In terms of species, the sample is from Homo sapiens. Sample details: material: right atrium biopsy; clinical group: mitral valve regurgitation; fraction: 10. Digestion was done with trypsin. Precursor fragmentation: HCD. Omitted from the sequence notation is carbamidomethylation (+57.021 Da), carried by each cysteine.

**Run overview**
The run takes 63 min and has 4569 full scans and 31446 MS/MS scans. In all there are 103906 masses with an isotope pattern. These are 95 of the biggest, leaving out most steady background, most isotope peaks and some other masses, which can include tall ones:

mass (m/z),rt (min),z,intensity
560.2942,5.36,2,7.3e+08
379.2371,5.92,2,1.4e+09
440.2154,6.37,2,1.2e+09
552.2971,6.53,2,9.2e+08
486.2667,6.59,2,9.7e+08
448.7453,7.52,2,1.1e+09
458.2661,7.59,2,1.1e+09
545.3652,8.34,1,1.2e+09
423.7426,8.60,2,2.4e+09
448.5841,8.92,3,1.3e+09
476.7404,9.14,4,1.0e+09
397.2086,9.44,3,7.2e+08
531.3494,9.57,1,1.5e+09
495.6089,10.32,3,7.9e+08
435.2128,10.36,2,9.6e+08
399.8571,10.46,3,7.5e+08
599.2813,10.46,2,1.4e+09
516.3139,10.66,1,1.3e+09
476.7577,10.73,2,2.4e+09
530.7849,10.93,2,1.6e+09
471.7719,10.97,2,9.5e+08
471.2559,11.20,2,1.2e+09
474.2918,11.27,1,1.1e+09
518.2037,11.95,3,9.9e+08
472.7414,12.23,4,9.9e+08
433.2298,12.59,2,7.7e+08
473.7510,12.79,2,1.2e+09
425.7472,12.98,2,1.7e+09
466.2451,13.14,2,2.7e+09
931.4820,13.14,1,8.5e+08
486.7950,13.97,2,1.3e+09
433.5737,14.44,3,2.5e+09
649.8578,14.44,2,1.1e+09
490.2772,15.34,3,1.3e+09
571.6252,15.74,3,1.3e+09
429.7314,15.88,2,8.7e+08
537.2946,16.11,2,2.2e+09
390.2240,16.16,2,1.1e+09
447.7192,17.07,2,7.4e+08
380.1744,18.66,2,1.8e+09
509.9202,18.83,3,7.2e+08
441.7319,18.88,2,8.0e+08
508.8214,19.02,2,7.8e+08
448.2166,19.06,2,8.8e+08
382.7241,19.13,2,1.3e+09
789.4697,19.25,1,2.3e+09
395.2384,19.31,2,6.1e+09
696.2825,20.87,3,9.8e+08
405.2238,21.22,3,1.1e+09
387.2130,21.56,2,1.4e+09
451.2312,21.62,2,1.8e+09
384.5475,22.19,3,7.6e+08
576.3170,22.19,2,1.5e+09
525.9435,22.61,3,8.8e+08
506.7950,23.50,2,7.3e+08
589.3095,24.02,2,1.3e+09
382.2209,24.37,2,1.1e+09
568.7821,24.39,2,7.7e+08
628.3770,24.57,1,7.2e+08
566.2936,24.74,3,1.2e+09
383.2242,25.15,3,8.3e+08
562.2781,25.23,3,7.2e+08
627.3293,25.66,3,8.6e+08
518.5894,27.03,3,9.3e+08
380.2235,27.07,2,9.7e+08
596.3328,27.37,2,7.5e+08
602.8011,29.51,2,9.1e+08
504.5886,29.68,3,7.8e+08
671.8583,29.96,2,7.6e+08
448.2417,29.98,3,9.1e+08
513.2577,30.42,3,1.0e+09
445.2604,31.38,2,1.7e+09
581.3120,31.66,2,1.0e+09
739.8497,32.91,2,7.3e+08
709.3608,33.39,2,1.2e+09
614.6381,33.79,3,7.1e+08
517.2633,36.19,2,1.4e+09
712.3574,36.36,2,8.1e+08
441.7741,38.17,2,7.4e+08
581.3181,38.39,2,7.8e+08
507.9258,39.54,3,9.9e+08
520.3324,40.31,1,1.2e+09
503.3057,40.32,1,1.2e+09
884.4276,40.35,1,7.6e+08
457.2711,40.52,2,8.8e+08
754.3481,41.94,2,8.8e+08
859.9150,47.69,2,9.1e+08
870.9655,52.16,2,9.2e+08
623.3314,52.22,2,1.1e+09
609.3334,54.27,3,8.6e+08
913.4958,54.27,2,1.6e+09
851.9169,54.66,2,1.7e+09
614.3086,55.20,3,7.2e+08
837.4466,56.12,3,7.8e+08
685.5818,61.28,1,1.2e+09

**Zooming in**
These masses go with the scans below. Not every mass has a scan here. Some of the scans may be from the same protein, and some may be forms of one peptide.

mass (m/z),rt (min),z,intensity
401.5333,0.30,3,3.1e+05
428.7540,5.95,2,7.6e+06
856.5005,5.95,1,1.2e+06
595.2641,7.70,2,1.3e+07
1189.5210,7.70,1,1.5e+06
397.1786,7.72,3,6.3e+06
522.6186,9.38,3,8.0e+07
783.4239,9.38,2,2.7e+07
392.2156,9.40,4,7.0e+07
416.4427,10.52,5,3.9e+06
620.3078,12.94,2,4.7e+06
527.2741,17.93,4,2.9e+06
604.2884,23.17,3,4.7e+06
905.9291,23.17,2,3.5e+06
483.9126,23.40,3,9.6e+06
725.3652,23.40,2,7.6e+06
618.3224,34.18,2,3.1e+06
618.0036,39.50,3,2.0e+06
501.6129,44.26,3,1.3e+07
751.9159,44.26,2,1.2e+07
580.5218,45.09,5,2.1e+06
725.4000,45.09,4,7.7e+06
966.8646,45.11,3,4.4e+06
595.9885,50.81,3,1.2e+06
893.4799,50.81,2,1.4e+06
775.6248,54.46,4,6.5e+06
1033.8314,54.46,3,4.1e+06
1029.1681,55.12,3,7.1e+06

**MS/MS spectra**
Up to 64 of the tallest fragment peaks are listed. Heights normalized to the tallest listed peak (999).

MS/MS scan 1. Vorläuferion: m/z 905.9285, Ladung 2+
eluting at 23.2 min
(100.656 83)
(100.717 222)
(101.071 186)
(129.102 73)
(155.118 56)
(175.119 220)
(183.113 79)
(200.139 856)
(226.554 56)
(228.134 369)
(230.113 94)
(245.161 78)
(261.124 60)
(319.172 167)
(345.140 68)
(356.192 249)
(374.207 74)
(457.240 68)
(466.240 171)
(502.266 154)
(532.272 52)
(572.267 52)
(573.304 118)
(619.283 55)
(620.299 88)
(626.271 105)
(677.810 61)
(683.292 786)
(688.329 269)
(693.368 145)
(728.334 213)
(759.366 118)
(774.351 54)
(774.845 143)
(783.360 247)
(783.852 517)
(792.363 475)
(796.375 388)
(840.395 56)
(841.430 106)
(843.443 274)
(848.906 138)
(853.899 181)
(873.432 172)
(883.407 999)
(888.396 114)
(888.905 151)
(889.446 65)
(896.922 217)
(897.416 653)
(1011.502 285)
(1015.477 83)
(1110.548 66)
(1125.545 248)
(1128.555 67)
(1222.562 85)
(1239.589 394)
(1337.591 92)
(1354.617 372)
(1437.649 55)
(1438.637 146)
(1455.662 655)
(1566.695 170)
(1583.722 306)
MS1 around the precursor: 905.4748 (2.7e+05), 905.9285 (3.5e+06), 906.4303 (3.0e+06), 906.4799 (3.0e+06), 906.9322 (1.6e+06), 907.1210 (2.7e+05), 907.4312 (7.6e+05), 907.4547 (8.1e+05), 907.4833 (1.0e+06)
Peaks accounted for: 175.119 [y1 +R] | 319.172 [y3 +GS] | 466.240 [y4 +F] | 626.271 [y5 +C] | 683.292 [y6 +G] | 796.375 [y7 +I] | 883.407 [y8 +S] | 1011.502 [y9 +K] | 1125.545 [y10 +N] | 1239.589 [y11 +N] | 620.299 [y11++] | 1354.617 [y12 +D] | 677.810 [y12++] | 1455.662 [y13 +T] | 728.334 [y13++] | 1583.722 [y14 +Q] | 792.363 [y14++] | 848.906 [y15++ +I] | 228.134 [b2 +NI] | 356.192 [b3 +Q] | 457.240 [b4 +T] | 572.267 [b5 +D] | 1015.477 [b9] | 1128.555 [b10 +I] | 1222.562 [y11-NH3] | 1337.591 [y12-NH3] | 1437.649 [y13-H2O] | 1438.637 [y13-NH3] | 1566.695 [y14-NH3] | 783.360 [y14-H2O++] | 783.852 [y14-NH3++] | 840.395 [y15-NH3++] | 1110.548 [b10-H2O] | 200.139 [a2] | 896.922 [p-H2O++] | 897.416 [p-NH3++] | 230.113 [int. QT] | 345.140 [int. QTD] | 101.071 [immonium Q]
Match: NIQTDNNKSIGCFGSR
Confidence: very high

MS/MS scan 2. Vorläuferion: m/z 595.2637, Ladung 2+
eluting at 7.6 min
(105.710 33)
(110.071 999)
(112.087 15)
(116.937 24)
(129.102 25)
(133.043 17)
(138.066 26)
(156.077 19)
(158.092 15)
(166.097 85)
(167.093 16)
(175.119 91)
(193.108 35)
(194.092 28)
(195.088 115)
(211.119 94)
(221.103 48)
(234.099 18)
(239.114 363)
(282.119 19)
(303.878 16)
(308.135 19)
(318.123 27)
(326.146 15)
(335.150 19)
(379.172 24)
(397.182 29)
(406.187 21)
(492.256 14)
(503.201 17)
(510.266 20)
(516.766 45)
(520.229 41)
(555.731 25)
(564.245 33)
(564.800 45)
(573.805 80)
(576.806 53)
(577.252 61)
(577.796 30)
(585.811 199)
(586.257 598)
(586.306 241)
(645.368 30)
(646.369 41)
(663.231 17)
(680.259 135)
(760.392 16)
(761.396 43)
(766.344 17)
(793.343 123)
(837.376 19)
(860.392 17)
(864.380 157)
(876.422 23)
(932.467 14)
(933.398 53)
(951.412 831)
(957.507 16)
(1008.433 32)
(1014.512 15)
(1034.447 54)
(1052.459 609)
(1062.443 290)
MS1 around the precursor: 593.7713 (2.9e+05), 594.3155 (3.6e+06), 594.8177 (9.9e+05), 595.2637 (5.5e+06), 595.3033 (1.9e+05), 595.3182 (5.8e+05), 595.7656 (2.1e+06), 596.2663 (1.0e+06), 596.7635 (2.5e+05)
Peaks accounted for: 175.119 [y1 +R] | 335.150 [y2 +C] | 406.187 [y3 +A] | 520.229 [y4 +N] | 680.259 [y5 +C] | 793.343 [y6 +L] | 864.380 [y7 +A] | 951.412 [y8 +S] | 1052.459 [y9 +T] | 239.114 [b2 +HT] | 326.146 [b3 +S] | 397.182 [b4 +A] | 510.266 [b5 +L] | 158.092 [y1-NH3] | 318.123 [y2-NH3] | 503.201 [y4-NH3] | 663.231 [y5-NH3] | 933.398 [y8-H2O] | 1034.447 [y9-H2O] | 221.103 [b2-H2O] | 308.135 [b3-H2O] | 379.172 [b4-H2O] | 492.256 [b5-H2O] | 211.119 [a2] | 586.257 [p-H2O++] | 110.071 [immonium H] | 112.087 [immonium R-NH3] | 133.043 [immonium C(cam)]
Match: HTSALCNACR
Confidence: very high

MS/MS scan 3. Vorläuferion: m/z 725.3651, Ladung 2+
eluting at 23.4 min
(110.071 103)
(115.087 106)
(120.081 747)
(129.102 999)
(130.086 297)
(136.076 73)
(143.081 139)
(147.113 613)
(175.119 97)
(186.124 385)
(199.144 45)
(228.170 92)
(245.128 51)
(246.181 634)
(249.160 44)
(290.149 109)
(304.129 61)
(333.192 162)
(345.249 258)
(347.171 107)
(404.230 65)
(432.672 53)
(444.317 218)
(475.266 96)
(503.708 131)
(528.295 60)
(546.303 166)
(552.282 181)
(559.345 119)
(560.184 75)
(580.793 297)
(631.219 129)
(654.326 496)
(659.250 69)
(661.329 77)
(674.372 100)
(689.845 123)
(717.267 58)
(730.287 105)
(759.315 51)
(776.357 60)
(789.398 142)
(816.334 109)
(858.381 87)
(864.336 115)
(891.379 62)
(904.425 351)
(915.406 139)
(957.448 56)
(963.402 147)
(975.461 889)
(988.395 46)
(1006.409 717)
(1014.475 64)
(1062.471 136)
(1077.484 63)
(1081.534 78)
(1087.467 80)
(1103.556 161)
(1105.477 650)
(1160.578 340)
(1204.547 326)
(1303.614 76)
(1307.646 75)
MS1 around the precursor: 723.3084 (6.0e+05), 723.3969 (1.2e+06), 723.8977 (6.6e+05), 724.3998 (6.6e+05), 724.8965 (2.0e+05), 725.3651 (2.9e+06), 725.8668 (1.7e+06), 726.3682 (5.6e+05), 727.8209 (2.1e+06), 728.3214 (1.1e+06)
Peaks accounted for: 147.113 [y1 +K] | 246.181 [y2 +V] | 345.249 [y3 +V] | 444.317 [y4 +V] | 559.345 [y5 +D] | 674.372 [y6 +D] | 789.398 [y7 +D] | 904.425 [y8 +D] | 975.461 [y9 +A] | 1103.556 [y10 +K] | 552.282 [y10++] | 1160.578 [y11 +G] | 580.793 [y11++] | 1307.646 [y12 +F] | 654.326 [y12++] | 689.845 [y13++ +A] | 143.081 [b2 +AA] | 290.149 [b3 +F] | 347.171 [b4 +G] | 475.266 [b5 +K] | 546.303 [b6 +A] | 661.329 [b7 +D] | 776.357 [b8 +D] | 891.379 [b9 +D] | 1006.409 [b10 +D] | 503.708 [b10++] | 1105.477 [b11 +V] | 1204.547 [b12 +V] | 1303.614 [b13 +V] | 129.102 [y1-H2O] | 130.086 [y1-NH3] | 228.170 [y2-H2O] | 957.448 [y9-H2O] | 528.295 [b6-H2O] | 988.395 [b10-H2O] | 1087.467 [b11-H2O] | 115.087 [a2] | 1077.484 [a11] | 186.124 [int. GK] | 199.144 [int. VV] | 333.192 [int. FGK] | 404.230 [int. AFGK] | 120.081 [immonium F]
Match: AAFGKADDDDVVVK
Confidence: very high

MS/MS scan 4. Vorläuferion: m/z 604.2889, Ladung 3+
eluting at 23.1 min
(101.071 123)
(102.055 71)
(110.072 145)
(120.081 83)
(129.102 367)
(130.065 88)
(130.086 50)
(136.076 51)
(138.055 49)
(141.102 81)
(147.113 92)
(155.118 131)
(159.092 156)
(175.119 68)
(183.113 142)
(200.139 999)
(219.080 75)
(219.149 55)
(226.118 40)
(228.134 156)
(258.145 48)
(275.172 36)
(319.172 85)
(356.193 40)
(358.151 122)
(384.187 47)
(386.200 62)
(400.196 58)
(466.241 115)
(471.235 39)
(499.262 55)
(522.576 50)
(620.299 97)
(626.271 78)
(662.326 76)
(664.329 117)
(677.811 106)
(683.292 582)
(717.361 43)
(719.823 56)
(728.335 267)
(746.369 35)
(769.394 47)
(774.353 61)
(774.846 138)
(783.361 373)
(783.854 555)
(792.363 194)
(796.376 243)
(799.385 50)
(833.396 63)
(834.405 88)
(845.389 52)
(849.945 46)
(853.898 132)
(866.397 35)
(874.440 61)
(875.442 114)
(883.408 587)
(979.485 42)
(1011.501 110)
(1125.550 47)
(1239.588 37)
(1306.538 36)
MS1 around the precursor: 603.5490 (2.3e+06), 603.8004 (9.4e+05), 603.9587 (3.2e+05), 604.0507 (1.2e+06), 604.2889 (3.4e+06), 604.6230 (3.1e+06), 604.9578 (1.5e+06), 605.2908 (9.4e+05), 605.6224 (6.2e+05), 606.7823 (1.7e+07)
The same neutral mass as scan 1, at another charge and at about the same time. Recurring here: that scan's y8, y9, y10, y11, y11++, y12++, y13++ and y14++.
Peaks accounted for: 175.119 [y1 +R] | 319.172 [y3 +GS] | 466.241 [y4 +F] | 626.271 [y5 +C] | 683.292 [y6 +G] | 796.376 [y7 +I] | 883.408 [y8 +S] | 1011.501 [y9 +K] | 1125.550 [y10 +N] | 1239.588 [y11 +N] | 620.299 [y11++] | 677.811 [y12++ +D] | 728.335 [y13++ +T] | 792.363 [y14++ +Q] | 228.134 [b2 +NI] | 356.193 [b3 +Q] | 719.823 [y13-NH3++] | 783.361 [y14-H2O++] | 783.854 [y14-NH3++] | 200.139 [a2] | 258.145 [int. SIG] | 101.071 [immonium Q] | 120.081 [immonium F]
Match: NIQTDNNKSIGCFGSR
Confidence: very high

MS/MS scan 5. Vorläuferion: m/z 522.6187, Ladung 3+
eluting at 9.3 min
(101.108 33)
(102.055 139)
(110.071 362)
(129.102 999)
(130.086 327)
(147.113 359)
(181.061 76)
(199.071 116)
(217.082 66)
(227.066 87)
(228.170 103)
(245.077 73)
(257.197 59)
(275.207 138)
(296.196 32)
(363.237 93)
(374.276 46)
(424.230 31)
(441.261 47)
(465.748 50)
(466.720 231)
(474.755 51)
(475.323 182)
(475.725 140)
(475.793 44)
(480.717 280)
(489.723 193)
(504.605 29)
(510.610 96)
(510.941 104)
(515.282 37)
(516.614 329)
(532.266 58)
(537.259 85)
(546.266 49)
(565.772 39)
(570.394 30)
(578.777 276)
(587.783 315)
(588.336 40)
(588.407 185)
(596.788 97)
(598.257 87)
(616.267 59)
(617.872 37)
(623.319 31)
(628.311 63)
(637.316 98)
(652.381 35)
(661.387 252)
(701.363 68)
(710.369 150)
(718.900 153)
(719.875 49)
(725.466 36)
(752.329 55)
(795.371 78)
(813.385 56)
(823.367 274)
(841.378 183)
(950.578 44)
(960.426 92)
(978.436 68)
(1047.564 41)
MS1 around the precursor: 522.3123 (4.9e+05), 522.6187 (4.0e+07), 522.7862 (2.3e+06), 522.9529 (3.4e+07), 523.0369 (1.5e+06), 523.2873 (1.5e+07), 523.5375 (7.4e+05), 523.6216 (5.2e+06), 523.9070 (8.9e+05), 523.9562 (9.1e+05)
Peaks accounted for: 147.113 [y1 +K] | 275.207 [y2 +K] | 374.276 [y3 +V] | 475.323 [y4 +T] | 588.407 [y5 +L] | 725.466 [y6 +H] | 363.237 [y6++] | 950.578 [y9 +PGA] | 475.793 [y9++] | 617.872 [y11++ +QR] | 661.387 [y12++ +S] | 441.261 [y12+++] | 718.900 [y13++ +D] | 245.077 [b2 +ED] | 616.267 [b5 +SQR] | 841.378 [b8 +PGA] | 978.436 [b9 +H] | 489.723 [b9++] | 546.266 [b10++ +L] | 596.788 [b11++ +T] | 710.369 [b13++ +VK] | 129.102 [y1-H2O] | 130.086 [y1-NH3] | 257.197 [y2-H2O] | 570.394 [y5-H2O] | 652.381 [y12-H2O++] | 227.066 [b2-H2O] | 598.257 [b5-H2O] | 752.329 [b7-H2O] | 823.367 [b8-H2O] | 960.426 [b9-H2O] | 480.717 [b9-H2O++] | 537.259 [b10-H2O++] | 587.783 [b11-H2O++] | 637.316 [b12-H2O++] | 701.363 [b13-H2O++] | 102.055 [a1] | 217.082 [a2] | 813.385 [a8] | 516.614 [p-H2O+++] | 228.170 [int. VK] | 101.108 [immonium K] | 110.071 [immonium H]
Match: EDSQRPGAHLTVKK
Confidence: very high

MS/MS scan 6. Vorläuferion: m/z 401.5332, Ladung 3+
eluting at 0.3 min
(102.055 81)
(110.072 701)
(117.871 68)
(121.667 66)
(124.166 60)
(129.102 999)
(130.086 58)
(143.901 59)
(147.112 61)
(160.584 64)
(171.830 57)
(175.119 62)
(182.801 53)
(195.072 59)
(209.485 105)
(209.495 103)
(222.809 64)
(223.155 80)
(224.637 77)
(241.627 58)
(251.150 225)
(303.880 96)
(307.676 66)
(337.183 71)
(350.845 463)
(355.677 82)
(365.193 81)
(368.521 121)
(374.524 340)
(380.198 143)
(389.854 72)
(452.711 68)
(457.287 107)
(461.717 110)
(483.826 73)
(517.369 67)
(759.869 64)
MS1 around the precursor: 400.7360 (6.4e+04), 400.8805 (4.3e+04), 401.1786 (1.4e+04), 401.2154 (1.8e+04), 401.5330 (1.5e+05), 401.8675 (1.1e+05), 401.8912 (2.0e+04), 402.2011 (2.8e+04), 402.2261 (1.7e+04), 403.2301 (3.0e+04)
Peaks accounted for: nothing assigned
Match: no peptide assigned

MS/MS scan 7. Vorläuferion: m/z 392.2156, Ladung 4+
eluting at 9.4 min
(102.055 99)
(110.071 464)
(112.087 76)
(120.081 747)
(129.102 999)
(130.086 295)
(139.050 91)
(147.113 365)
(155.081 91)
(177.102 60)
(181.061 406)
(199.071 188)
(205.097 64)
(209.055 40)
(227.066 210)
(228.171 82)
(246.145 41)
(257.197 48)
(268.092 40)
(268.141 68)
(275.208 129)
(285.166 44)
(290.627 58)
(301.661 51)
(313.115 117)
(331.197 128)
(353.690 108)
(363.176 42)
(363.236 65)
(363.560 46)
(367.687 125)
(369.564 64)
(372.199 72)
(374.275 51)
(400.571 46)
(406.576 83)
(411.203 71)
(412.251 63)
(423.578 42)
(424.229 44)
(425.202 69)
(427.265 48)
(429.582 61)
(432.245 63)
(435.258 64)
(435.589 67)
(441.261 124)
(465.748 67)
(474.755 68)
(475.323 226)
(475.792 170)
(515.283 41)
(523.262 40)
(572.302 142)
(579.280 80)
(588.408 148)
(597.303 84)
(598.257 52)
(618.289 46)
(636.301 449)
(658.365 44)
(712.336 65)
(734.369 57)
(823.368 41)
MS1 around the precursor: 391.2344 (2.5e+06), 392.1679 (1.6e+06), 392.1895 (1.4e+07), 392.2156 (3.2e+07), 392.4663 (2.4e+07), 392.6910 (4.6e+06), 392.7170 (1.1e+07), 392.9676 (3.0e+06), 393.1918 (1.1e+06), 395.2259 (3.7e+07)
Same neutral mass as scan 5, at another charge and at about the same time. Recurring here: scan 5's y1, y2, y3, y4, y5, y6++, y9++ and y12+++.
Peaks accounted for: 147.113 [y1 +K] | 275.208 [y2 +K] | 374.275 [y3 +V] | 475.323 [y4 +T] | 588.408 [y5 +L] | 363.236 [y6++ +H] | 427.265 [y8++ +GA] | 475.792 [y9++ +P] | 369.564 [y10+++ +R] | 412.251 [y11+++ +Q] | 441.261 [y12+++ +S] | 331.197 [y12++++] | 129.102 [y1-H2O] | 130.086 [y1-NH3] | 257.197 [y2-H2O] | 227.066 [b2-H2O] | 598.257 [b5-H2O] | 823.368 [b8-H2O] | 102.055 [a1] | 363.176 [int. PGAH] | 372.199 [int. SQR] | 110.071 [immonium H] | 112.087 [immonium R-NH3]
Match: EDSQRPGAHLTVKK
Confidence: very high

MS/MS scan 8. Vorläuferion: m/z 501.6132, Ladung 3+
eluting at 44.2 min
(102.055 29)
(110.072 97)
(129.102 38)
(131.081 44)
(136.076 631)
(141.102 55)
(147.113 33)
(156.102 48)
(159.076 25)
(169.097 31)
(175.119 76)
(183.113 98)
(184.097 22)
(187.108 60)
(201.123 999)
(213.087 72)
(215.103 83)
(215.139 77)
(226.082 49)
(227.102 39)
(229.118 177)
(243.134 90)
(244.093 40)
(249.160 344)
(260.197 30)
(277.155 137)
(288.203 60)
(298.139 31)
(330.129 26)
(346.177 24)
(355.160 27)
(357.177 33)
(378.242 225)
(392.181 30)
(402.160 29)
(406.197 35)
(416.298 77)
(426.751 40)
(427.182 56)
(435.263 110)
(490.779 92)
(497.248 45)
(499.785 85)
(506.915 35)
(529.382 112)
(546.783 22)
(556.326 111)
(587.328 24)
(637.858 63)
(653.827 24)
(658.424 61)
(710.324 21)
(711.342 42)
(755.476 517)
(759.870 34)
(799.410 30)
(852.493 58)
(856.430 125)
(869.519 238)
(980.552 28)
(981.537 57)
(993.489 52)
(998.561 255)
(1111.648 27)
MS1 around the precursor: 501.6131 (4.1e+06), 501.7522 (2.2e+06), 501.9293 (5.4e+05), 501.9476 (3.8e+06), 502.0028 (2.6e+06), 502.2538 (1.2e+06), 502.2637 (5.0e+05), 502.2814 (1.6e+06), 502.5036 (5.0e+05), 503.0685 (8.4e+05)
Peaks accounted for: 175.119 [y1 +R] | 288.203 [y2 +I] | 416.298 [y3 +K] | 529.382 [y4 +I] | 658.424 [y5 +E] | 755.476 [y6 +P] | 378.242 [y6++] | 869.519 [y7 +N] | 435.263 [y7++] | 998.561 [y8 +E] | 499.785 [y8++] | 1111.648 [y9 +L] | 556.326 [y9++] | 637.858 [y10++ +Y] | 229.118 [b2 +DL] | 392.181 [b3 +Y] | 852.493 [y7-NH3] | 426.751 [y7-NH3++] | 980.552 [y8-H2O] | 981.537 [y8-NH3] | 490.779 [y8-H2O++] | 201.123 [a2] | 215.139 [int. LE-CO] | 226.082 [int. EN-H2O] | 227.102 [int. PE] | 243.134 [int. LE] | 244.093 [int. EN] | 249.160 [int. LY-CO] | 277.155 [int. LY] | 357.177 [int. LEN] | 406.197 [int. YLE] | 102.055 [immonium E] | 136.076 [immonium Y]
Match: DLYLENPEIKIR
Confidence: very high

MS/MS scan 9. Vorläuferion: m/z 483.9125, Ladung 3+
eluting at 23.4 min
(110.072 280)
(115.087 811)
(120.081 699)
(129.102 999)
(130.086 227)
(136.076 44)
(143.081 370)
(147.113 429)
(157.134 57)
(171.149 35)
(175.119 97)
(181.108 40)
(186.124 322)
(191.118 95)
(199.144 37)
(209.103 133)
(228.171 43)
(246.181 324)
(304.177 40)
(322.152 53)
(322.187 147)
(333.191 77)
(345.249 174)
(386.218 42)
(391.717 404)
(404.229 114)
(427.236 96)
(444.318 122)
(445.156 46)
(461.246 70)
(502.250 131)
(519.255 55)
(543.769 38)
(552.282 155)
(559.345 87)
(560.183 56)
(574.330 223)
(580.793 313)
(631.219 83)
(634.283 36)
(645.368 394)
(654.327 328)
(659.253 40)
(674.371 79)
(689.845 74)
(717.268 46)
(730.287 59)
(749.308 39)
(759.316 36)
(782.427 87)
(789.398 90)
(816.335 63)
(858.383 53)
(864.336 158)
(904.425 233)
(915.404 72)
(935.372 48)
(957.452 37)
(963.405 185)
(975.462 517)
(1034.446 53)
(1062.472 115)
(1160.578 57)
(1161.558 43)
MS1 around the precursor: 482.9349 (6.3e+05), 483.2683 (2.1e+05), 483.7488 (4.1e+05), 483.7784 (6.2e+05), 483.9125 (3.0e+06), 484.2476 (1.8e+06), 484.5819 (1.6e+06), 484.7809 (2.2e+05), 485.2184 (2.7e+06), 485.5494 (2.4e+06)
The same neutral mass as scan 3, at another charge and at about the same time. Shared peaks include scan 3's y7, y8, y9, y10++, y11, y11++, y12++ and y13++.
Peaks accounted for: 147.113 [y1 +K] | 246.181 [y2 +V] | 345.249 [y3 +V] | 444.318 [y4 +V] | 559.345 [y5 +D] | 674.371 [y6 +D] | 789.398 [y7 +D] | 904.425 [y8 +D] | 975.462 [y9 +A] | 552.282 [y10++ +K] | 1160.578 [y11 +G] | 580.793 [y11++] | 654.327 [y12++ +F] | 689.845 [y13++ +A] | 143.081 [b2 +AA] | 129.102 [y1-H2O] | 130.086 [y1-NH3] | 228.171 [y2-H2O] | 957.452 [y9-H2O] | 543.769 [y10-NH3++] | 115.087 [a2] | 171.149 [int. VV-CO] | 186.124 [int. GK] | 199.144 [int. VV] | 333.191 [int. FGK] | 404.229 [int. AFGK] | 445.156 [int. DDDV] | 120.081 [immonium F]
Match: AAFGKADDDDVVVK
Confidence: very high

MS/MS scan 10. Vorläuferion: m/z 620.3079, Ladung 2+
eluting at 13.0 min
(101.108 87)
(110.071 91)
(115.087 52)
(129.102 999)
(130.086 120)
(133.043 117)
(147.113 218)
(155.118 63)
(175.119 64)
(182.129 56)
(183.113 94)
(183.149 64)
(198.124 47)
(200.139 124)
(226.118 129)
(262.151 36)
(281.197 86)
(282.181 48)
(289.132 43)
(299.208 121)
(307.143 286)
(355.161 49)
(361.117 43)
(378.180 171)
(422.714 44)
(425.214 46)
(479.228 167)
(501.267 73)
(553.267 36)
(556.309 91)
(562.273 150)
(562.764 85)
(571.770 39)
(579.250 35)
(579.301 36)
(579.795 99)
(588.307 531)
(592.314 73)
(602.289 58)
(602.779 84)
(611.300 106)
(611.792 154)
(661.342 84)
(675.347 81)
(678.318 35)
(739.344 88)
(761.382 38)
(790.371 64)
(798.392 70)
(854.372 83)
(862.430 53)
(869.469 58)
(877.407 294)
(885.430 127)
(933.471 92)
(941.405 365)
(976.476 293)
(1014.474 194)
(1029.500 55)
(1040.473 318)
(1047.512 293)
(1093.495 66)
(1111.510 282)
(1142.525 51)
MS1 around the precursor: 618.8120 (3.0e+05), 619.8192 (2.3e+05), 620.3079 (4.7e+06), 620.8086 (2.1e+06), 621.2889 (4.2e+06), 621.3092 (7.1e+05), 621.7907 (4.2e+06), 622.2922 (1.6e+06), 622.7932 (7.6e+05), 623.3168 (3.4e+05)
Peaks accounted for: 147.113 [y1 +K] | 307.143 [y2 +C] | 378.180 [y3 +A] | 479.228 [y4 +T] | 592.314 [y5 +L] | 739.344 [y6 +M[+15.9949]] | 854.372 [y7 +D] | 941.405 [y8 +S] | 1040.473 [y9 +V] | 1111.510 [y10 +A] | 200.139 [b2 +KA] | 299.208 [b3 +V] | 501.267 [b5 +SD] | 761.382 [b7 +M[+15.9949]L] | 862.430 [b8 +T] | 933.471 [b9 +A] | 1093.495 [b10 +C] | 129.102 [y1-H2O] | 130.086 [y1-NH3] | 289.132 [y2-H2O] | 675.347 [y6-CH4SO] | 790.371 [y7-CH4SO] | 877.407 [y8-CH4SO] | 976.476 [y9-CH4SO] | 1047.512 [y10-CH4SO] | 182.129 [b2-H2O] | 183.113 [b2-NH3] | 281.197 [b3-H2O] | 282.181 [b3-NH3] | 422.714 [b8-H2O++] | 869.469 [b9-CH4SO] | 1029.500 [b10-CH4SO] | 101.108 [a1] | 588.307 [p-CH4SO++] | 611.300 [p-H2O++] | 611.792 [p-NH3++] | 133.043 [immonium C(cam)]
Match: KAVSDM[+15.9949]LTACK
Confidence: very high

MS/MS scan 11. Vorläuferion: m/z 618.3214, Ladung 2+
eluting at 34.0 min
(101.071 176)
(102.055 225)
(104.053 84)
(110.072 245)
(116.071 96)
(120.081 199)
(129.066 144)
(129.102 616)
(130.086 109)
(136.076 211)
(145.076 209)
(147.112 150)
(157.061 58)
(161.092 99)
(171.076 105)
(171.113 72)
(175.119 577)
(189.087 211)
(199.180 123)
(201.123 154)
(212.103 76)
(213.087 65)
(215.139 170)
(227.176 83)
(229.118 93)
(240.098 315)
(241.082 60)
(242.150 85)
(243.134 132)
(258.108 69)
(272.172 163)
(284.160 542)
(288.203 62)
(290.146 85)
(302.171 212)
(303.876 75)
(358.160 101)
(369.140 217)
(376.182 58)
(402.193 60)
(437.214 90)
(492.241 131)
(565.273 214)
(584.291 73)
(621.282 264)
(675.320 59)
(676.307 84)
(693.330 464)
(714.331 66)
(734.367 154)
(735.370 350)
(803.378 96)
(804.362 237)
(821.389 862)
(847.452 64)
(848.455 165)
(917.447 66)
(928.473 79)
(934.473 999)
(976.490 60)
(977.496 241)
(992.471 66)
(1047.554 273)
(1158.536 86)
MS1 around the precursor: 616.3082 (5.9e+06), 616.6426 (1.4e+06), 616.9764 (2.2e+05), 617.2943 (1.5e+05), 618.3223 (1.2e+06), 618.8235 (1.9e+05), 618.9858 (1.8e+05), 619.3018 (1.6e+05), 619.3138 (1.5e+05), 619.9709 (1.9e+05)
Peaks accounted for: 175.119 [y1 +R] | 290.146 [y2 +N[+0.9840]] | 437.214 [y3 +F] | 565.273 [y4 +Q] | 693.330 [y5 +Q] | 821.389 [y6 +Q] | 934.473 [y7 +L] | 1047.554 [y8 +I] | 189.087 [b2 +ST] | 302.171 [b3 +I] | 676.307 [y5-NH3] | 804.362 [y6-NH3] | 917.447 [y7-NH3] | 171.076 [b2-H2O] | 284.160 [b3-H2O] | 161.092 [a2] | 199.180 [int. IL-CO] | 215.139 [int. TI] | 227.176 [int. IL] | 242.150 [int. LQ] | 101.071 [immonium Q] | 120.081 [immonium F]
Match: STILQQQFN[+0.9840]R
Confidence: very high

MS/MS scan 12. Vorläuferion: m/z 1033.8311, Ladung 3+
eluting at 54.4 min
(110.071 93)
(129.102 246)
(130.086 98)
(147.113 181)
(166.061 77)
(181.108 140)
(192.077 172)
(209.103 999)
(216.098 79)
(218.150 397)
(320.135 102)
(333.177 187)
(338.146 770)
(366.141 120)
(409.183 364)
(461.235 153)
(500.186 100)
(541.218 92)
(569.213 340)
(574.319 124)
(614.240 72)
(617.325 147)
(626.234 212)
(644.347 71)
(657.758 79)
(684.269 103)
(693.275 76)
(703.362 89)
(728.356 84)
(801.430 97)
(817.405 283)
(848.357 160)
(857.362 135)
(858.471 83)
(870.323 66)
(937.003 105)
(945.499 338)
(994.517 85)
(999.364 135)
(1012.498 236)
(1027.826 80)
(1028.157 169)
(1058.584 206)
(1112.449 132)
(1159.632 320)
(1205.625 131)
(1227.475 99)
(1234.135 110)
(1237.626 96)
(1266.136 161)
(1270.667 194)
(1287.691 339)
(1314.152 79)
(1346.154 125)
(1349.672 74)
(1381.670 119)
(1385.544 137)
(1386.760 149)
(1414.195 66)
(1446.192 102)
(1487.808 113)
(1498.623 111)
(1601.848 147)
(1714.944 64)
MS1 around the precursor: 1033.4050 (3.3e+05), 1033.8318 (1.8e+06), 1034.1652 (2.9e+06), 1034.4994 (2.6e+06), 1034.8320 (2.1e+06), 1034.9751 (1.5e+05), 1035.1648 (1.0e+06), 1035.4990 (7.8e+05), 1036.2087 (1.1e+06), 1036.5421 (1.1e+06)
Peaks accounted for: 147.113 [y1 +K] | 218.150 [y2 +A] | 333.177 [y3 +D] | 461.235 [y4 +Q] | 574.319 [y5 +L] | 703.362 [y6 +E] | 817.405 [y7 +N] | 945.499 [y8 +K] | 1058.584 [y9 +L] | 1159.632 [y10 +T] | 1287.691 [y11 +Q] | 644.347 [y11++] | 1386.760 [y12 +V] | 1487.808 [y13 +T] | 1601.848 [y14 +N] | 801.430 [y14++] | 1714.944 [y15 +L] | 937.003 [y17++ +SA] | 994.517 [y18++ +D] | 1237.626 [y22++] | 1266.136 [y23++ +G] | 1346.154 [y24++ +C] | 1381.670 [y25++ +A] | 1446.192 [y26++ +E] | 209.103 [b2 +AH] | 338.146 [b3 +E] | 409.183 [b4 +A] | 569.213 [b5 +C] | 626.234 [b6 +G] | 870.323 [b8 +PM[+15.9949]] | 999.364 [b9 +E] | 500.186 [b9++] | 1112.449 [b10 +I] | 1227.475 [b11 +D] | 614.240 [b11++] | 657.758 [b12++ +S] | 1385.544 [b13 +A] | 693.275 [b13++] | 1498.623 [b14 +L] | 857.362 [b16++ +NT] | 129.102 [y1-H2O] | 130.086 [y1-NH3] | 1270.667 [y11-NH3] | 1205.625 [y22-CH4SO++] | 1234.135 [y23-CH4SO++] | 1314.152 [y24-CH4SO++] | 1349.672 [y25-CH4SO++] | 1414.195 [y26-CH4SO++] | 320.135 [b3-H2O] | 684.269 [b13-H2O++] | 848.357 [b16-H2O++] | 181.108 [a2] | 541.218 [a5] | 1012.498 [p-CH4SO+++] | 1027.826 [p-H2O+++] | 1028.157 [p-NH3+++] | 216.098 [int. NT] | 110.071 [immonium H]
Match: AHEACGPM[+15.9949]EIDSALNTVQTLKNELQDAK
Confidence: very high

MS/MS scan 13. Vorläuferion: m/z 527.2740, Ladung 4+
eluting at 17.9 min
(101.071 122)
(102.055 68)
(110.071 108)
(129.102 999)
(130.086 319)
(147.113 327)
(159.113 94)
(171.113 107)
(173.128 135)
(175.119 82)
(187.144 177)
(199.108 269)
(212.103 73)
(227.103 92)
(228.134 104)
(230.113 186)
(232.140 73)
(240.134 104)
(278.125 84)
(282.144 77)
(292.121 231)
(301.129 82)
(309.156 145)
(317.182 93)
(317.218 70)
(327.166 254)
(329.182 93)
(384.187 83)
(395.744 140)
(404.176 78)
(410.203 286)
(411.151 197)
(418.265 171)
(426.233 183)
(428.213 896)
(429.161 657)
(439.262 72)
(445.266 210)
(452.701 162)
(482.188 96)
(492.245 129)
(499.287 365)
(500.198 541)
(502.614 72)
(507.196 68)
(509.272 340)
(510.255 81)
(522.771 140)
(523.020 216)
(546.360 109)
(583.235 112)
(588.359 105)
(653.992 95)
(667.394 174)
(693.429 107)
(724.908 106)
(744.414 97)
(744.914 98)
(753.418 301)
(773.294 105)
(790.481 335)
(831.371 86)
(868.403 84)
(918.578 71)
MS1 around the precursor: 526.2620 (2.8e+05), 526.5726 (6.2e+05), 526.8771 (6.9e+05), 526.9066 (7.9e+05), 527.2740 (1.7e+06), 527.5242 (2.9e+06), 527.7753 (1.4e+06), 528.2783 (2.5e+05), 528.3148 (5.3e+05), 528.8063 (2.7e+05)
Peaks accounted for: nothing assigned
Match: unknown

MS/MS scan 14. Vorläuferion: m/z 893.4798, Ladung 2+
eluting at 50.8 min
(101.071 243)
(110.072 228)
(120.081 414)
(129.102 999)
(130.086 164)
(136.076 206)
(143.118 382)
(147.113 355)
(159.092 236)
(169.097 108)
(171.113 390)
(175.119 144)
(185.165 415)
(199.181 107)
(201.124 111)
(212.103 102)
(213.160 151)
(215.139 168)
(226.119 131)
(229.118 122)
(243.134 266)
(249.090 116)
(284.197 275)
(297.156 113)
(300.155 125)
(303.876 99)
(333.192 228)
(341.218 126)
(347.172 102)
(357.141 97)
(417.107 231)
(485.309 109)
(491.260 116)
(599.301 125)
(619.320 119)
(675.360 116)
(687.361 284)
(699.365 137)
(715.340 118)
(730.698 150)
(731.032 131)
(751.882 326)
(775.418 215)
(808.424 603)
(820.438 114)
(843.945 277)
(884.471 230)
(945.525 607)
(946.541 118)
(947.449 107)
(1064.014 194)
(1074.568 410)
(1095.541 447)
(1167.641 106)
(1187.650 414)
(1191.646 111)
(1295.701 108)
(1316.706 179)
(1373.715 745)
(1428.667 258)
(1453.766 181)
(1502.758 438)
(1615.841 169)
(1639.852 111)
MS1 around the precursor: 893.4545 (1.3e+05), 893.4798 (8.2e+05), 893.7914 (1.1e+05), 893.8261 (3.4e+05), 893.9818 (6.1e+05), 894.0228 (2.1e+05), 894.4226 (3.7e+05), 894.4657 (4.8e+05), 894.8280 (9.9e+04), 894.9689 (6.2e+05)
Peaks accounted for: 147.113 [y1 +K] | 333.192 [y2 +W] | 491.260 [y4 +GT] | 619.320 [y6 +GA] | 775.418 [y7 +R] | 945.525 [y9 +GI] | 1074.568 [y10 +E] | 1187.650 [y11 +L] | 1316.706 [y12 +E] | 1373.715 [y13 +G] | 687.361 [y13++] | 1502.758 [y14 +E] | 751.882 [y14++] | 1615.841 [y15 +L] | 808.424 [y15++] | 171.113 [b2 +GI] | 284.197 [b3 +L] | 599.301 [b6 +EGE] | 1167.641 [b11] | 1295.701 [b13 +GA] | 1453.766 [b15 +GT] | 1639.852 [b16 +W] | 129.102 [y1-H2O] | 130.086 [y1-NH3] | 143.118 [a2] | 884.471 [p-H2O++] | 215.139 [int. LE-CO] | 243.134 [int. LE] | 300.155 [int. LEG] | 159.092 [immonium W]
Match: GILEGELEGIRGAGTWK
Confidence: very high

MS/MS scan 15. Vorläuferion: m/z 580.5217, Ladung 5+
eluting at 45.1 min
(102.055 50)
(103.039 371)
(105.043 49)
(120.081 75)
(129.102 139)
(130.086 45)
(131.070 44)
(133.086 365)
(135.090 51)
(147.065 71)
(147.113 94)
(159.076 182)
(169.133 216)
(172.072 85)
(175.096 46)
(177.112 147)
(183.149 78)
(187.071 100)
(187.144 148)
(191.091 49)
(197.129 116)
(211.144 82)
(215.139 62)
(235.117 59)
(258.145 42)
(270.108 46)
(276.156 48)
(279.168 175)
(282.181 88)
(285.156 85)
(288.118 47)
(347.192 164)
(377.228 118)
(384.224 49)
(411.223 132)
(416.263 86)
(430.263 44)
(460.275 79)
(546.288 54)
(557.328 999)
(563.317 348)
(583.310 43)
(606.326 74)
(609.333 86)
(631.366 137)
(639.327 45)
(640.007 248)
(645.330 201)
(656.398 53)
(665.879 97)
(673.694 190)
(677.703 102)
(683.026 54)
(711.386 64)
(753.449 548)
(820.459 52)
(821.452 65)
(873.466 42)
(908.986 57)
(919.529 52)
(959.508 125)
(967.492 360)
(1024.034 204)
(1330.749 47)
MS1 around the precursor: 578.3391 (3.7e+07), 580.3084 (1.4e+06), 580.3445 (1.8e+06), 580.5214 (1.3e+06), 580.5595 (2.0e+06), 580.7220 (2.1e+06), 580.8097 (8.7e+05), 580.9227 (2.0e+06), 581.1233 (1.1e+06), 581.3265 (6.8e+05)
Peaks accounted for: 147.113 [y1 +K] | 276.156 [y2 +E] | 347.192 [y3 +A] | 460.275 [y4 +L] | 557.328 [y5 +P] | 279.168 [y5++] | 656.398 [y6 +V] | 753.449 [y7 +P] | 377.228 [y7++] | 172.072 [b2 +GN] | 285.156 [b3 +I] | 384.224 [b4 +V] | 430.263 [b8++] | 609.333 [b11++ +TQE] | 1330.749 [b12 +L] | 665.879 [b12++] | 583.310 [b15+++ +KEC] | 967.492 [b17++ +EG] | 645.330 [b17+++] | 1024.034 [b18++ +I] | 683.026 [b18+++] | 129.102 [y1-H2O] | 130.086 [y1-NH3] | 258.145 [y2-H2O] | 631.366 [b6-H2O] | 159.076 [int. EG-CO] | 169.133 [int. VP-CO] | 183.149 [int. PL-CO] | 187.071 [int. EG] | 187.144 [int. LT-CO] | 197.129 [int. VP] | 211.144 [int. PL] | 215.139 [int. LT] | 235.117 [int. HP] | 282.181 [int. PLA] | 411.223 [int. PLAE] | 102.055 [immonium E]
Match: GNIVKHPLTQELKECEGIVPVPLAEK
Confidence: very high

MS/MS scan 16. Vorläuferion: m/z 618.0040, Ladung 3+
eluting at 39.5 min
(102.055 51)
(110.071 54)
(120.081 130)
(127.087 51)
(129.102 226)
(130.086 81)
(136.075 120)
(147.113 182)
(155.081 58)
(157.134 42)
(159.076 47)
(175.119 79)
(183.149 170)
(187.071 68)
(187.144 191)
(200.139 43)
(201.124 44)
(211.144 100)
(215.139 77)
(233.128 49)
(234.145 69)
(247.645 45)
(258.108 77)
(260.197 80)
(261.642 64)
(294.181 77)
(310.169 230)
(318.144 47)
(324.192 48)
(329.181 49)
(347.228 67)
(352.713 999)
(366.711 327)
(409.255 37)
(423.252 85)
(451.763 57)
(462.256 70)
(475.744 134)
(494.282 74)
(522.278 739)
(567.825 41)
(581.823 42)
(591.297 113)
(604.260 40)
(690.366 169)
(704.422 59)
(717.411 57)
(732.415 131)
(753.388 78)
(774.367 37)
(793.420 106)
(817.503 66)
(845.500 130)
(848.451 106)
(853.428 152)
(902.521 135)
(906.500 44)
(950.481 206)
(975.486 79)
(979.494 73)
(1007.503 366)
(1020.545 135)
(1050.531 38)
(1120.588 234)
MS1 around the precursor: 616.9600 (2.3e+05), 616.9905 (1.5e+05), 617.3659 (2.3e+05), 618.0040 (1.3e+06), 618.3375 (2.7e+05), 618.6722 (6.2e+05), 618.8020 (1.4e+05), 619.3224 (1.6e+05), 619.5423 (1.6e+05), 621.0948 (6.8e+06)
Peaks accounted for: 147.113 [y1 +K] | 234.145 [y2 +S] | 347.228 [y3 +L] | 462.256 [y4 +D] | 591.297 [y5 +E] | 690.366 [y6 +V] | 853.428 [y7 +Y] | 950.481 [y8 +P] | 475.744 [y8++] | 1007.503 [y9 +G] | 1120.588 [y10 +L] | 522.278 [b4] | 261.642 [b4++] | 310.169 [b5++ +P] | 732.415 [b6 +L] | 366.711 [b6++] | 845.500 [b7 +L] | 423.252 [b7++] | 902.521 [b8 +G] | 451.763 [b8++] | 581.823 [b10++ +PY] | 753.388 [b13++ +VED] | 129.102 [y1-H2O] | 130.086 [y1-NH3] | 120.081 [b2-NH3++] | 494.282 [a4] | 704.422 [a6] | 817.503 [a7] | 127.087 [int. GP-CO] | 155.081 [int. GP] | 183.149 [int. PL-CO] | 201.124 [int. LS] | 211.144 [int. PL] | 318.144 [int. GPY] | 604.260 [int. PYVED] | 102.055 [immonium E] | 110.071 [immonium H] | 136.075 [immonium Y]
Match: VREHPLLGPYVEDLSK
Confidence: very high
Apparently also in the isolation window: TLNIFDRDLK (2+, m/z 617.84): 215.139 [b2] | 260.197 [y2] | 329.181 [b3] | 793.420 [y6] | 906.500 [y7] | 975.486 [b8] | 1020.545 [y8]

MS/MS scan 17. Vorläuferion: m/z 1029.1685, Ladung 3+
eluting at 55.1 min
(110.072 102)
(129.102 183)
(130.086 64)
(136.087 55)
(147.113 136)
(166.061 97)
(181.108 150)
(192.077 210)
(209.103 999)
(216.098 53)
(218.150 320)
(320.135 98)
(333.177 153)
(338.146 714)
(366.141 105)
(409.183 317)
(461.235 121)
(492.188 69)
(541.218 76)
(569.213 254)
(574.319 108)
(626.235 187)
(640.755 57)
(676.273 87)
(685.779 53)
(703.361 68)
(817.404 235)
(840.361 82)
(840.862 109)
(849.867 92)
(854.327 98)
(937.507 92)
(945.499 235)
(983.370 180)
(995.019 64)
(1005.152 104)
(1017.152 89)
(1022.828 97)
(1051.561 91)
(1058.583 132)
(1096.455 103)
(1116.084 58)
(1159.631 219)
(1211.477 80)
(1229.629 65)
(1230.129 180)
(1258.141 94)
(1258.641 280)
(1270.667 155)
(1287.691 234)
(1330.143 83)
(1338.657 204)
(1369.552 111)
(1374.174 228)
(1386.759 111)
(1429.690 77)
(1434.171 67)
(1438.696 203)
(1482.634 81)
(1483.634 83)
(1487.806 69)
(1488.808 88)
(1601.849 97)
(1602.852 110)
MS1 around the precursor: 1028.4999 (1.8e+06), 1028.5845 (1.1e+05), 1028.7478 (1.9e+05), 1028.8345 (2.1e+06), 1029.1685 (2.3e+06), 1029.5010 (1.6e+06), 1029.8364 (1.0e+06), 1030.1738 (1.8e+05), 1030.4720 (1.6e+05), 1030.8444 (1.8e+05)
Peaks accounted for: 147.113 [y1 +K] | 218.150 [y2 +A] | 333.177 [y3 +D] | 461.235 [y4 +Q] | 574.319 [y5 +L] | 703.361 [y6 +E] | 817.404 [y7 +N] | 945.499 [y8 +K] | 1058.583 [y9 +L] | 1159.631 [y10 +T] | 1287.691 [y11 +Q] | 1386.759 [y12 +V] | 1487.806 [y13 +T] | 995.019 [y18++] | 1051.561 [y19++ +I] | 1230.129 [y22++ +PME] | 1258.641 [y23++ +G] | 1338.657 [y24++ +C] | 1374.174 [y25++ +A] | 1438.696 [y26++ +E] | 1005.152 [y27+++ +H] | 209.103 [b2 +AH] | 338.146 [b3 +E] | 409.183 [b4 +A] | 569.213 [b5 +C] | 626.235 [b6 +G] | 854.327 [b8 +PM] | 983.370 [b9 +E] | 492.188 [b9++] | 1096.455 [b10 +I] | 1211.477 [b11 +D] | 1369.552 [b13 +SA] | 1482.634 [b14 +L] | 1434.171 [b26++] | 129.102 [y1-H2O] | 130.086 [y1-NH3] | 1270.667 [y11-NH3] | 1330.143 [y24-NH3++] | 1429.690 [y26-H2O++] | 320.135 [b3-H2O] | 640.755 [b12-H2O++] | 676.273 [b13-H2O++] | 181.108 [a2] | 541.218 [a5] | 1022.828 [p-H2O+++] | 110.072 [immonium H] | 1483.634 [b14 isotope] | 1488.808 [y13 isotope]
Match: AHEACGPMEIDSALN[+0.9840]TVQTLKNELQDAK selected as M+1
Confidence: moderate
Alternatives: AHEACGPMEIDSALNTVQTLKNELQDAK selected as M+2, very low
The 1 Da shift has two readings: isotope or deamidation.

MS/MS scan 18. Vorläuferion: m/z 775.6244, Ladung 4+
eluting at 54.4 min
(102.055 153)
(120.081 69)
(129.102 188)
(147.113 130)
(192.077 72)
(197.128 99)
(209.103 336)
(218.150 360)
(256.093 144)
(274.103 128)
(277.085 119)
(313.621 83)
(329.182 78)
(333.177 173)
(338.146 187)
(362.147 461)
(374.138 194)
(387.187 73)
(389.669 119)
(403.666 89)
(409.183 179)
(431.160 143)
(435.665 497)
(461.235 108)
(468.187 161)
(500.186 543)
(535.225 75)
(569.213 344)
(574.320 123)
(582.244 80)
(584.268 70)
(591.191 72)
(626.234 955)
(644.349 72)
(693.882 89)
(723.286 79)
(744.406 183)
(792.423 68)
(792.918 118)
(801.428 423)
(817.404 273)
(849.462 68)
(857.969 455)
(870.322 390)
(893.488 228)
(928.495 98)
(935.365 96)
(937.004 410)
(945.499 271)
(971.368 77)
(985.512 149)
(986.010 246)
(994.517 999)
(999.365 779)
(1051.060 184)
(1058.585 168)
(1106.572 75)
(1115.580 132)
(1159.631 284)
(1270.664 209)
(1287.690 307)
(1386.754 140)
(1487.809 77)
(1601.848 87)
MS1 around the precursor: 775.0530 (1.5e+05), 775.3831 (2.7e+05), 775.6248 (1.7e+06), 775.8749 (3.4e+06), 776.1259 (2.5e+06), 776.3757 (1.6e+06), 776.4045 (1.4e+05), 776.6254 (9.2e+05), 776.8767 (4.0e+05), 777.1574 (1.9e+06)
The same neutral mass as scan 12, in a different charge state and at about the same time. The peaks in common include that scan's y11, y11++, y12, y13, y14, y14++, y17++ and y18++.
Peaks accounted for: 147.113 [y1 +K] | 218.150 [y2 +A] | 333.177 [y3 +D] | 461.235 [y4 +Q] | 574.320 [y5 +L] | 817.404 [y7 +NE] | 945.499 [y8 +K] | 1058.585 [y9 +L] | 1159.631 [y10 +T] | 1287.690 [y11 +Q] | 644.349 [y11++] | 1386.754 [y12 +V] | 693.882 [y12++] | 1487.809 [y13 +T] | 744.406 [y13++] | 1601.848 [y14 +N] | 801.428 [y14++] | 857.969 [y15++ +L] | 893.488 [y16++ +A] | 937.004 [y17++ +S] | 994.517 [y18++ +D] | 1051.060 [y19++ +I] | 1115.580 [y20++ +E] | 209.103 [b2 +AH] | 338.146 [b3 +E] | 409.183 [b4 +A] | 569.213 [b5 +C] | 626.234 [b6 +G] | 313.621 [b6++] | 723.286 [b7 +P] | 362.147 [b7++] | 870.322 [b8 +M[+15.9949]] | 435.665 [b8++] | 999.365 [b9 +E] | 500.186 [b9++] | 129.102 [y1-H2O] | 1270.664 [y11-NH3] | 792.423 [y14-H2O++] | 792.918 [y14-NH3++] | 849.462 [y15-NH3++] | 928.495 [y17-NH3++] | 985.512 [y18-H2O++] | 986.010 [y18-NH3++] | 1106.572 [y20-H2O++] | 935.365 [b9-CH4SO] | 971.368 [a9] | 256.093 [int. DSA-H2O] | 274.103 [int. DSA] | 277.085 [int. M[+15.9949]E] | 329.182 [int. LNT] | 374.138 [int. PM[+15.9949]E] | 387.187 [int. IDSA] | 431.160 [int. GPM[+15.9949]E] | 102.055 [immonium E]
Match: AHEACGPM[+15.9949]EIDSALNTVQTLKNELQDAK
Confidence: very high

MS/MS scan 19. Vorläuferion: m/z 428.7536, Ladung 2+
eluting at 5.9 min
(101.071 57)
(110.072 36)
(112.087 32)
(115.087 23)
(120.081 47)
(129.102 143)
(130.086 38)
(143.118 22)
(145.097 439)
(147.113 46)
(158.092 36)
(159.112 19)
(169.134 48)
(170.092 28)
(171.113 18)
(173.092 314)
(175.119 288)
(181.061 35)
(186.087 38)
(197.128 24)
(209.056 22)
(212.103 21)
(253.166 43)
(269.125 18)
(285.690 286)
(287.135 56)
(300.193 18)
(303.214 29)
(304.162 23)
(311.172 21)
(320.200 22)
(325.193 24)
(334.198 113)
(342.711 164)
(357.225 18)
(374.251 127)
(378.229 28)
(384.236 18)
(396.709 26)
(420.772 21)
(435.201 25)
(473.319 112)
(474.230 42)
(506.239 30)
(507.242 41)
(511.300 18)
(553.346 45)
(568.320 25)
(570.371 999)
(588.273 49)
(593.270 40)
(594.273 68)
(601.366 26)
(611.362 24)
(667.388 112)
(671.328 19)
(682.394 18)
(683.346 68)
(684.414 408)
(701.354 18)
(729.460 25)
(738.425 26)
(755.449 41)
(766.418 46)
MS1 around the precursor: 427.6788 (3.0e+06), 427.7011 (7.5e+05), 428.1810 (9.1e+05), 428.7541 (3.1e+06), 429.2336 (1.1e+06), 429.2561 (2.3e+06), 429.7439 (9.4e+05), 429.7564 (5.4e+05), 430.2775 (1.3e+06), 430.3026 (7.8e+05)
Peaks accounted for: 175.119 [y1 +R] | 303.214 [y2 +K] | 374.251 [y3 +A] | 473.319 [y4 +V] | 570.371 [y5 +P] | 285.690 [y5++] | 684.414 [y6 +N] | 342.711 [y6++] | 755.449 [y7 +A] | 378.229 [y7++] | 173.092 [b2 +TA] | 287.135 [b3 +N] | 682.394 [b7] | 158.092 [y1-NH3] | 357.225 [y3-NH3] | 553.346 [y5-NH3] | 667.388 [y6-NH3] | 334.198 [y6-NH3++] | 738.425 [y7-NH3] | 269.125 [b3-H2O] | 145.097 [a2] | 143.118 [int. VA-CO] | 169.134 [int. PV-CO] | 171.113 [int. VA] | 186.087 [int. AN] | 197.128 [int. PV] | 212.103 [int. NP] | 311.172 [int. NPV] | 112.087 [immonium R-NH3]
Match: TANPVAKR
Confidence: very high

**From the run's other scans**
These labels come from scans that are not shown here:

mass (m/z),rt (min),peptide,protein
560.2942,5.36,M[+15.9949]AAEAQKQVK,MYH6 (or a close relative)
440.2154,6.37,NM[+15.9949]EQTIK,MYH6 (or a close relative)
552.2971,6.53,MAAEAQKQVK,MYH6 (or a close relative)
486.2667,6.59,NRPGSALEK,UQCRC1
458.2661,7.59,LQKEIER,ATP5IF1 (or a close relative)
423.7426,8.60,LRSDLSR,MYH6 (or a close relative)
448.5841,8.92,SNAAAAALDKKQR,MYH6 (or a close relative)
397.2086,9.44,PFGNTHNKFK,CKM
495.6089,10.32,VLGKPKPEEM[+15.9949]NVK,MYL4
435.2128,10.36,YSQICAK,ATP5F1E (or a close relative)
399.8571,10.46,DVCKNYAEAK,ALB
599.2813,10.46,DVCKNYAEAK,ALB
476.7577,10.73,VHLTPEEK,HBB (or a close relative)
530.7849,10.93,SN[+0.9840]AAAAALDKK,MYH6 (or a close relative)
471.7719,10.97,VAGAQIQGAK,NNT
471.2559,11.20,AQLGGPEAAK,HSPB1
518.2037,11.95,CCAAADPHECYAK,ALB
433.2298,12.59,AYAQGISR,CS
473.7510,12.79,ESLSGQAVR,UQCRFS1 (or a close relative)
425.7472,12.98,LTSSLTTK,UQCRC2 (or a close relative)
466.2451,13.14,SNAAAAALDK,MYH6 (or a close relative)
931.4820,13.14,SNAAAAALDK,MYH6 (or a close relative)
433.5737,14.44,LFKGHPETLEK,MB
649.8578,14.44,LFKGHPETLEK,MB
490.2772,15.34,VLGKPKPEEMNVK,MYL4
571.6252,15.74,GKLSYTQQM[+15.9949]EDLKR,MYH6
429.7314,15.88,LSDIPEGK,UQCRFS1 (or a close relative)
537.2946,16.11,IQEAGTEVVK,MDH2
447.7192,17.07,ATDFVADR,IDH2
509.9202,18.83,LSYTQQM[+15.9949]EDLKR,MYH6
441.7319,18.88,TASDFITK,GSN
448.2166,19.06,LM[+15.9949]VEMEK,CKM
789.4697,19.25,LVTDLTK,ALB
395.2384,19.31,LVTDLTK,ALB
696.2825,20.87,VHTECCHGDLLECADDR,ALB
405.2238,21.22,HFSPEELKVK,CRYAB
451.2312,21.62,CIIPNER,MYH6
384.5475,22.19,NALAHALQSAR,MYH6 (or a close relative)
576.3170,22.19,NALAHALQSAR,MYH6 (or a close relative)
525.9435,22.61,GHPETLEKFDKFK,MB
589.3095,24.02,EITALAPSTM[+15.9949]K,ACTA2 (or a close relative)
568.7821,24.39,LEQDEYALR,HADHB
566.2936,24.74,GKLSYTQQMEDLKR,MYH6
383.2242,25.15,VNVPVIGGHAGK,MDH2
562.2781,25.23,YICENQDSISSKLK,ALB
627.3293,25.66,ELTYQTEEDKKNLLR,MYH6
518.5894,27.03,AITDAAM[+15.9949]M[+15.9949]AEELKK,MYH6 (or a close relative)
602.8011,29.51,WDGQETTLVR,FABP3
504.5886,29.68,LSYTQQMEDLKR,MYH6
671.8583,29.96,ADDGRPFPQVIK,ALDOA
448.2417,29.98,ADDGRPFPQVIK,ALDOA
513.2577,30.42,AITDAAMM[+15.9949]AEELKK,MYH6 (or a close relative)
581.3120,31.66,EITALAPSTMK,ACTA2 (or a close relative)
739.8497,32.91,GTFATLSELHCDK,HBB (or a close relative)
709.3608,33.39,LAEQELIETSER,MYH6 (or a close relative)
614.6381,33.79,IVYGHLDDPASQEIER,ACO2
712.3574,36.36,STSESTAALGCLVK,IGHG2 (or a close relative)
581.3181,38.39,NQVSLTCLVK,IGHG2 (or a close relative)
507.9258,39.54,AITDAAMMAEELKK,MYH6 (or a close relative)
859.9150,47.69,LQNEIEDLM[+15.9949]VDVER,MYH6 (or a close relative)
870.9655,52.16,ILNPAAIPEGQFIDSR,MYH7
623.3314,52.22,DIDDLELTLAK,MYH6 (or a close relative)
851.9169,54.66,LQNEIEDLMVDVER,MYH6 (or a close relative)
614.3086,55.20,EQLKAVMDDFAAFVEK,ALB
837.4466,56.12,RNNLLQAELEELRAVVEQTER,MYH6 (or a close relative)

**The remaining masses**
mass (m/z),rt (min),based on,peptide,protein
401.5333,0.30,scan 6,no label,-
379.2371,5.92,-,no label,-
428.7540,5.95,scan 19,TANPVAKR,TLN2
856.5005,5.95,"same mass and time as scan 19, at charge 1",TANPVAKR,TLN2
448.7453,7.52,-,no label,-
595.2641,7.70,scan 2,HTSALCNACR,TLN2
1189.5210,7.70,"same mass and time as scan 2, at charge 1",HTSALCNACR,TLN2
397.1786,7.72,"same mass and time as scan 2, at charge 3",HTSALCNACR,TLN2
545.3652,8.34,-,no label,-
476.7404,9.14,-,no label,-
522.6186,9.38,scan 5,EDSQRPGAHLTVKK,HNRNPA1 (or a close relative)
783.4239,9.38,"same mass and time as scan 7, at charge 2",EDSQRPGAHLTVKK,HNRNPA1 (or a close relative)
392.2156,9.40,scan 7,EDSQRPGAHLTVKK,HNRNPA1 (or a close relative)
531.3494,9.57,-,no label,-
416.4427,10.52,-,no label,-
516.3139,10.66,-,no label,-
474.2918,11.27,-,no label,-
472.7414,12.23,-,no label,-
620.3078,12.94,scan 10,KAVSDM[+15.9949]LTACK,TLN2
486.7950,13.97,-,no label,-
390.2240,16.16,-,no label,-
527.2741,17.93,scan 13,no label,-
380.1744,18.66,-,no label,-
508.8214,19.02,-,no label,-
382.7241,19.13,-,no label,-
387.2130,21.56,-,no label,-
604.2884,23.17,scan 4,NIQTDNNKSIGCFGSR,PKP2
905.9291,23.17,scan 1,NIQTDNNKSIGCFGSR,PKP2
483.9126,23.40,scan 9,AAFGKADDDDVVVK,TLN2
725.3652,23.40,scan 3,AAFGKADDDDVVVK,TLN2
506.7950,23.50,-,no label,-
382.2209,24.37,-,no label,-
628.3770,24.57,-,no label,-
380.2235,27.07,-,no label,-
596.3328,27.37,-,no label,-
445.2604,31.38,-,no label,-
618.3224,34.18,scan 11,STILQQQFN[+0.9840]R,TLN2
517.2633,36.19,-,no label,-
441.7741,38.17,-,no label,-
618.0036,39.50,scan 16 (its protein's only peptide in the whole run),VREHPLLGPYVEDLSK,KIF1A (or a close relative) (rests on one peptide)
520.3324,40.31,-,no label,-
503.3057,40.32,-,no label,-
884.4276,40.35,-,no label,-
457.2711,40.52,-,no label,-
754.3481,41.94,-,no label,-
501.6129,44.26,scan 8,DLYLENPEIKIR,TGM2
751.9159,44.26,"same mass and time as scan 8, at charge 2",DLYLENPEIKIR,TGM2
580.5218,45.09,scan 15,GNIVKHPLTQELKECEGIVPVPLAEK,MRPS6
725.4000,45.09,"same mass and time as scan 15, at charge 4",GNIVKHPLTQELKECEGIVPVPLAEK,MRPS6
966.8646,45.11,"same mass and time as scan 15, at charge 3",GNIVKHPLTQELKECEGIVPVPLAEK,MRPS6
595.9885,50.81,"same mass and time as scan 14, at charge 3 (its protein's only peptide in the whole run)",GILEGELEGIRGAGTWK,GCAT (rests on one peptide)
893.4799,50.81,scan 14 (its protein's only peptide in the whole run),GILEGELEGIRGAGTWK,GCAT (rests on one peptide)
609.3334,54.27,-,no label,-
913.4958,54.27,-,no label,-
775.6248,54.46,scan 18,AHEACGPM[+15.9949]EIDSALNTVQTLKNELQDAK,TLN2
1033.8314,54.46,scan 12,AHEACGPM[+15.9949]EIDSALNTVQTLKNELQDAK,TLN2
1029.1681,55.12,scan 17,AHEACGPMEIDSALN[+0.9840]TVQTLKNELQDAK selected as M+1 (uncertain),TLN2
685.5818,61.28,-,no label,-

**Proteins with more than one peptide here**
- Scans 2, 3, 9, 10, 11, 12, 17, 18 and 19: 6 peptides of Talin-2 (TLN2, Q9Y4G6). These scans cover residues 432-441, 1043-1070, 1503-1512, 1518-1525, 2211-2221 and 2478-2491 of its 2542 residues.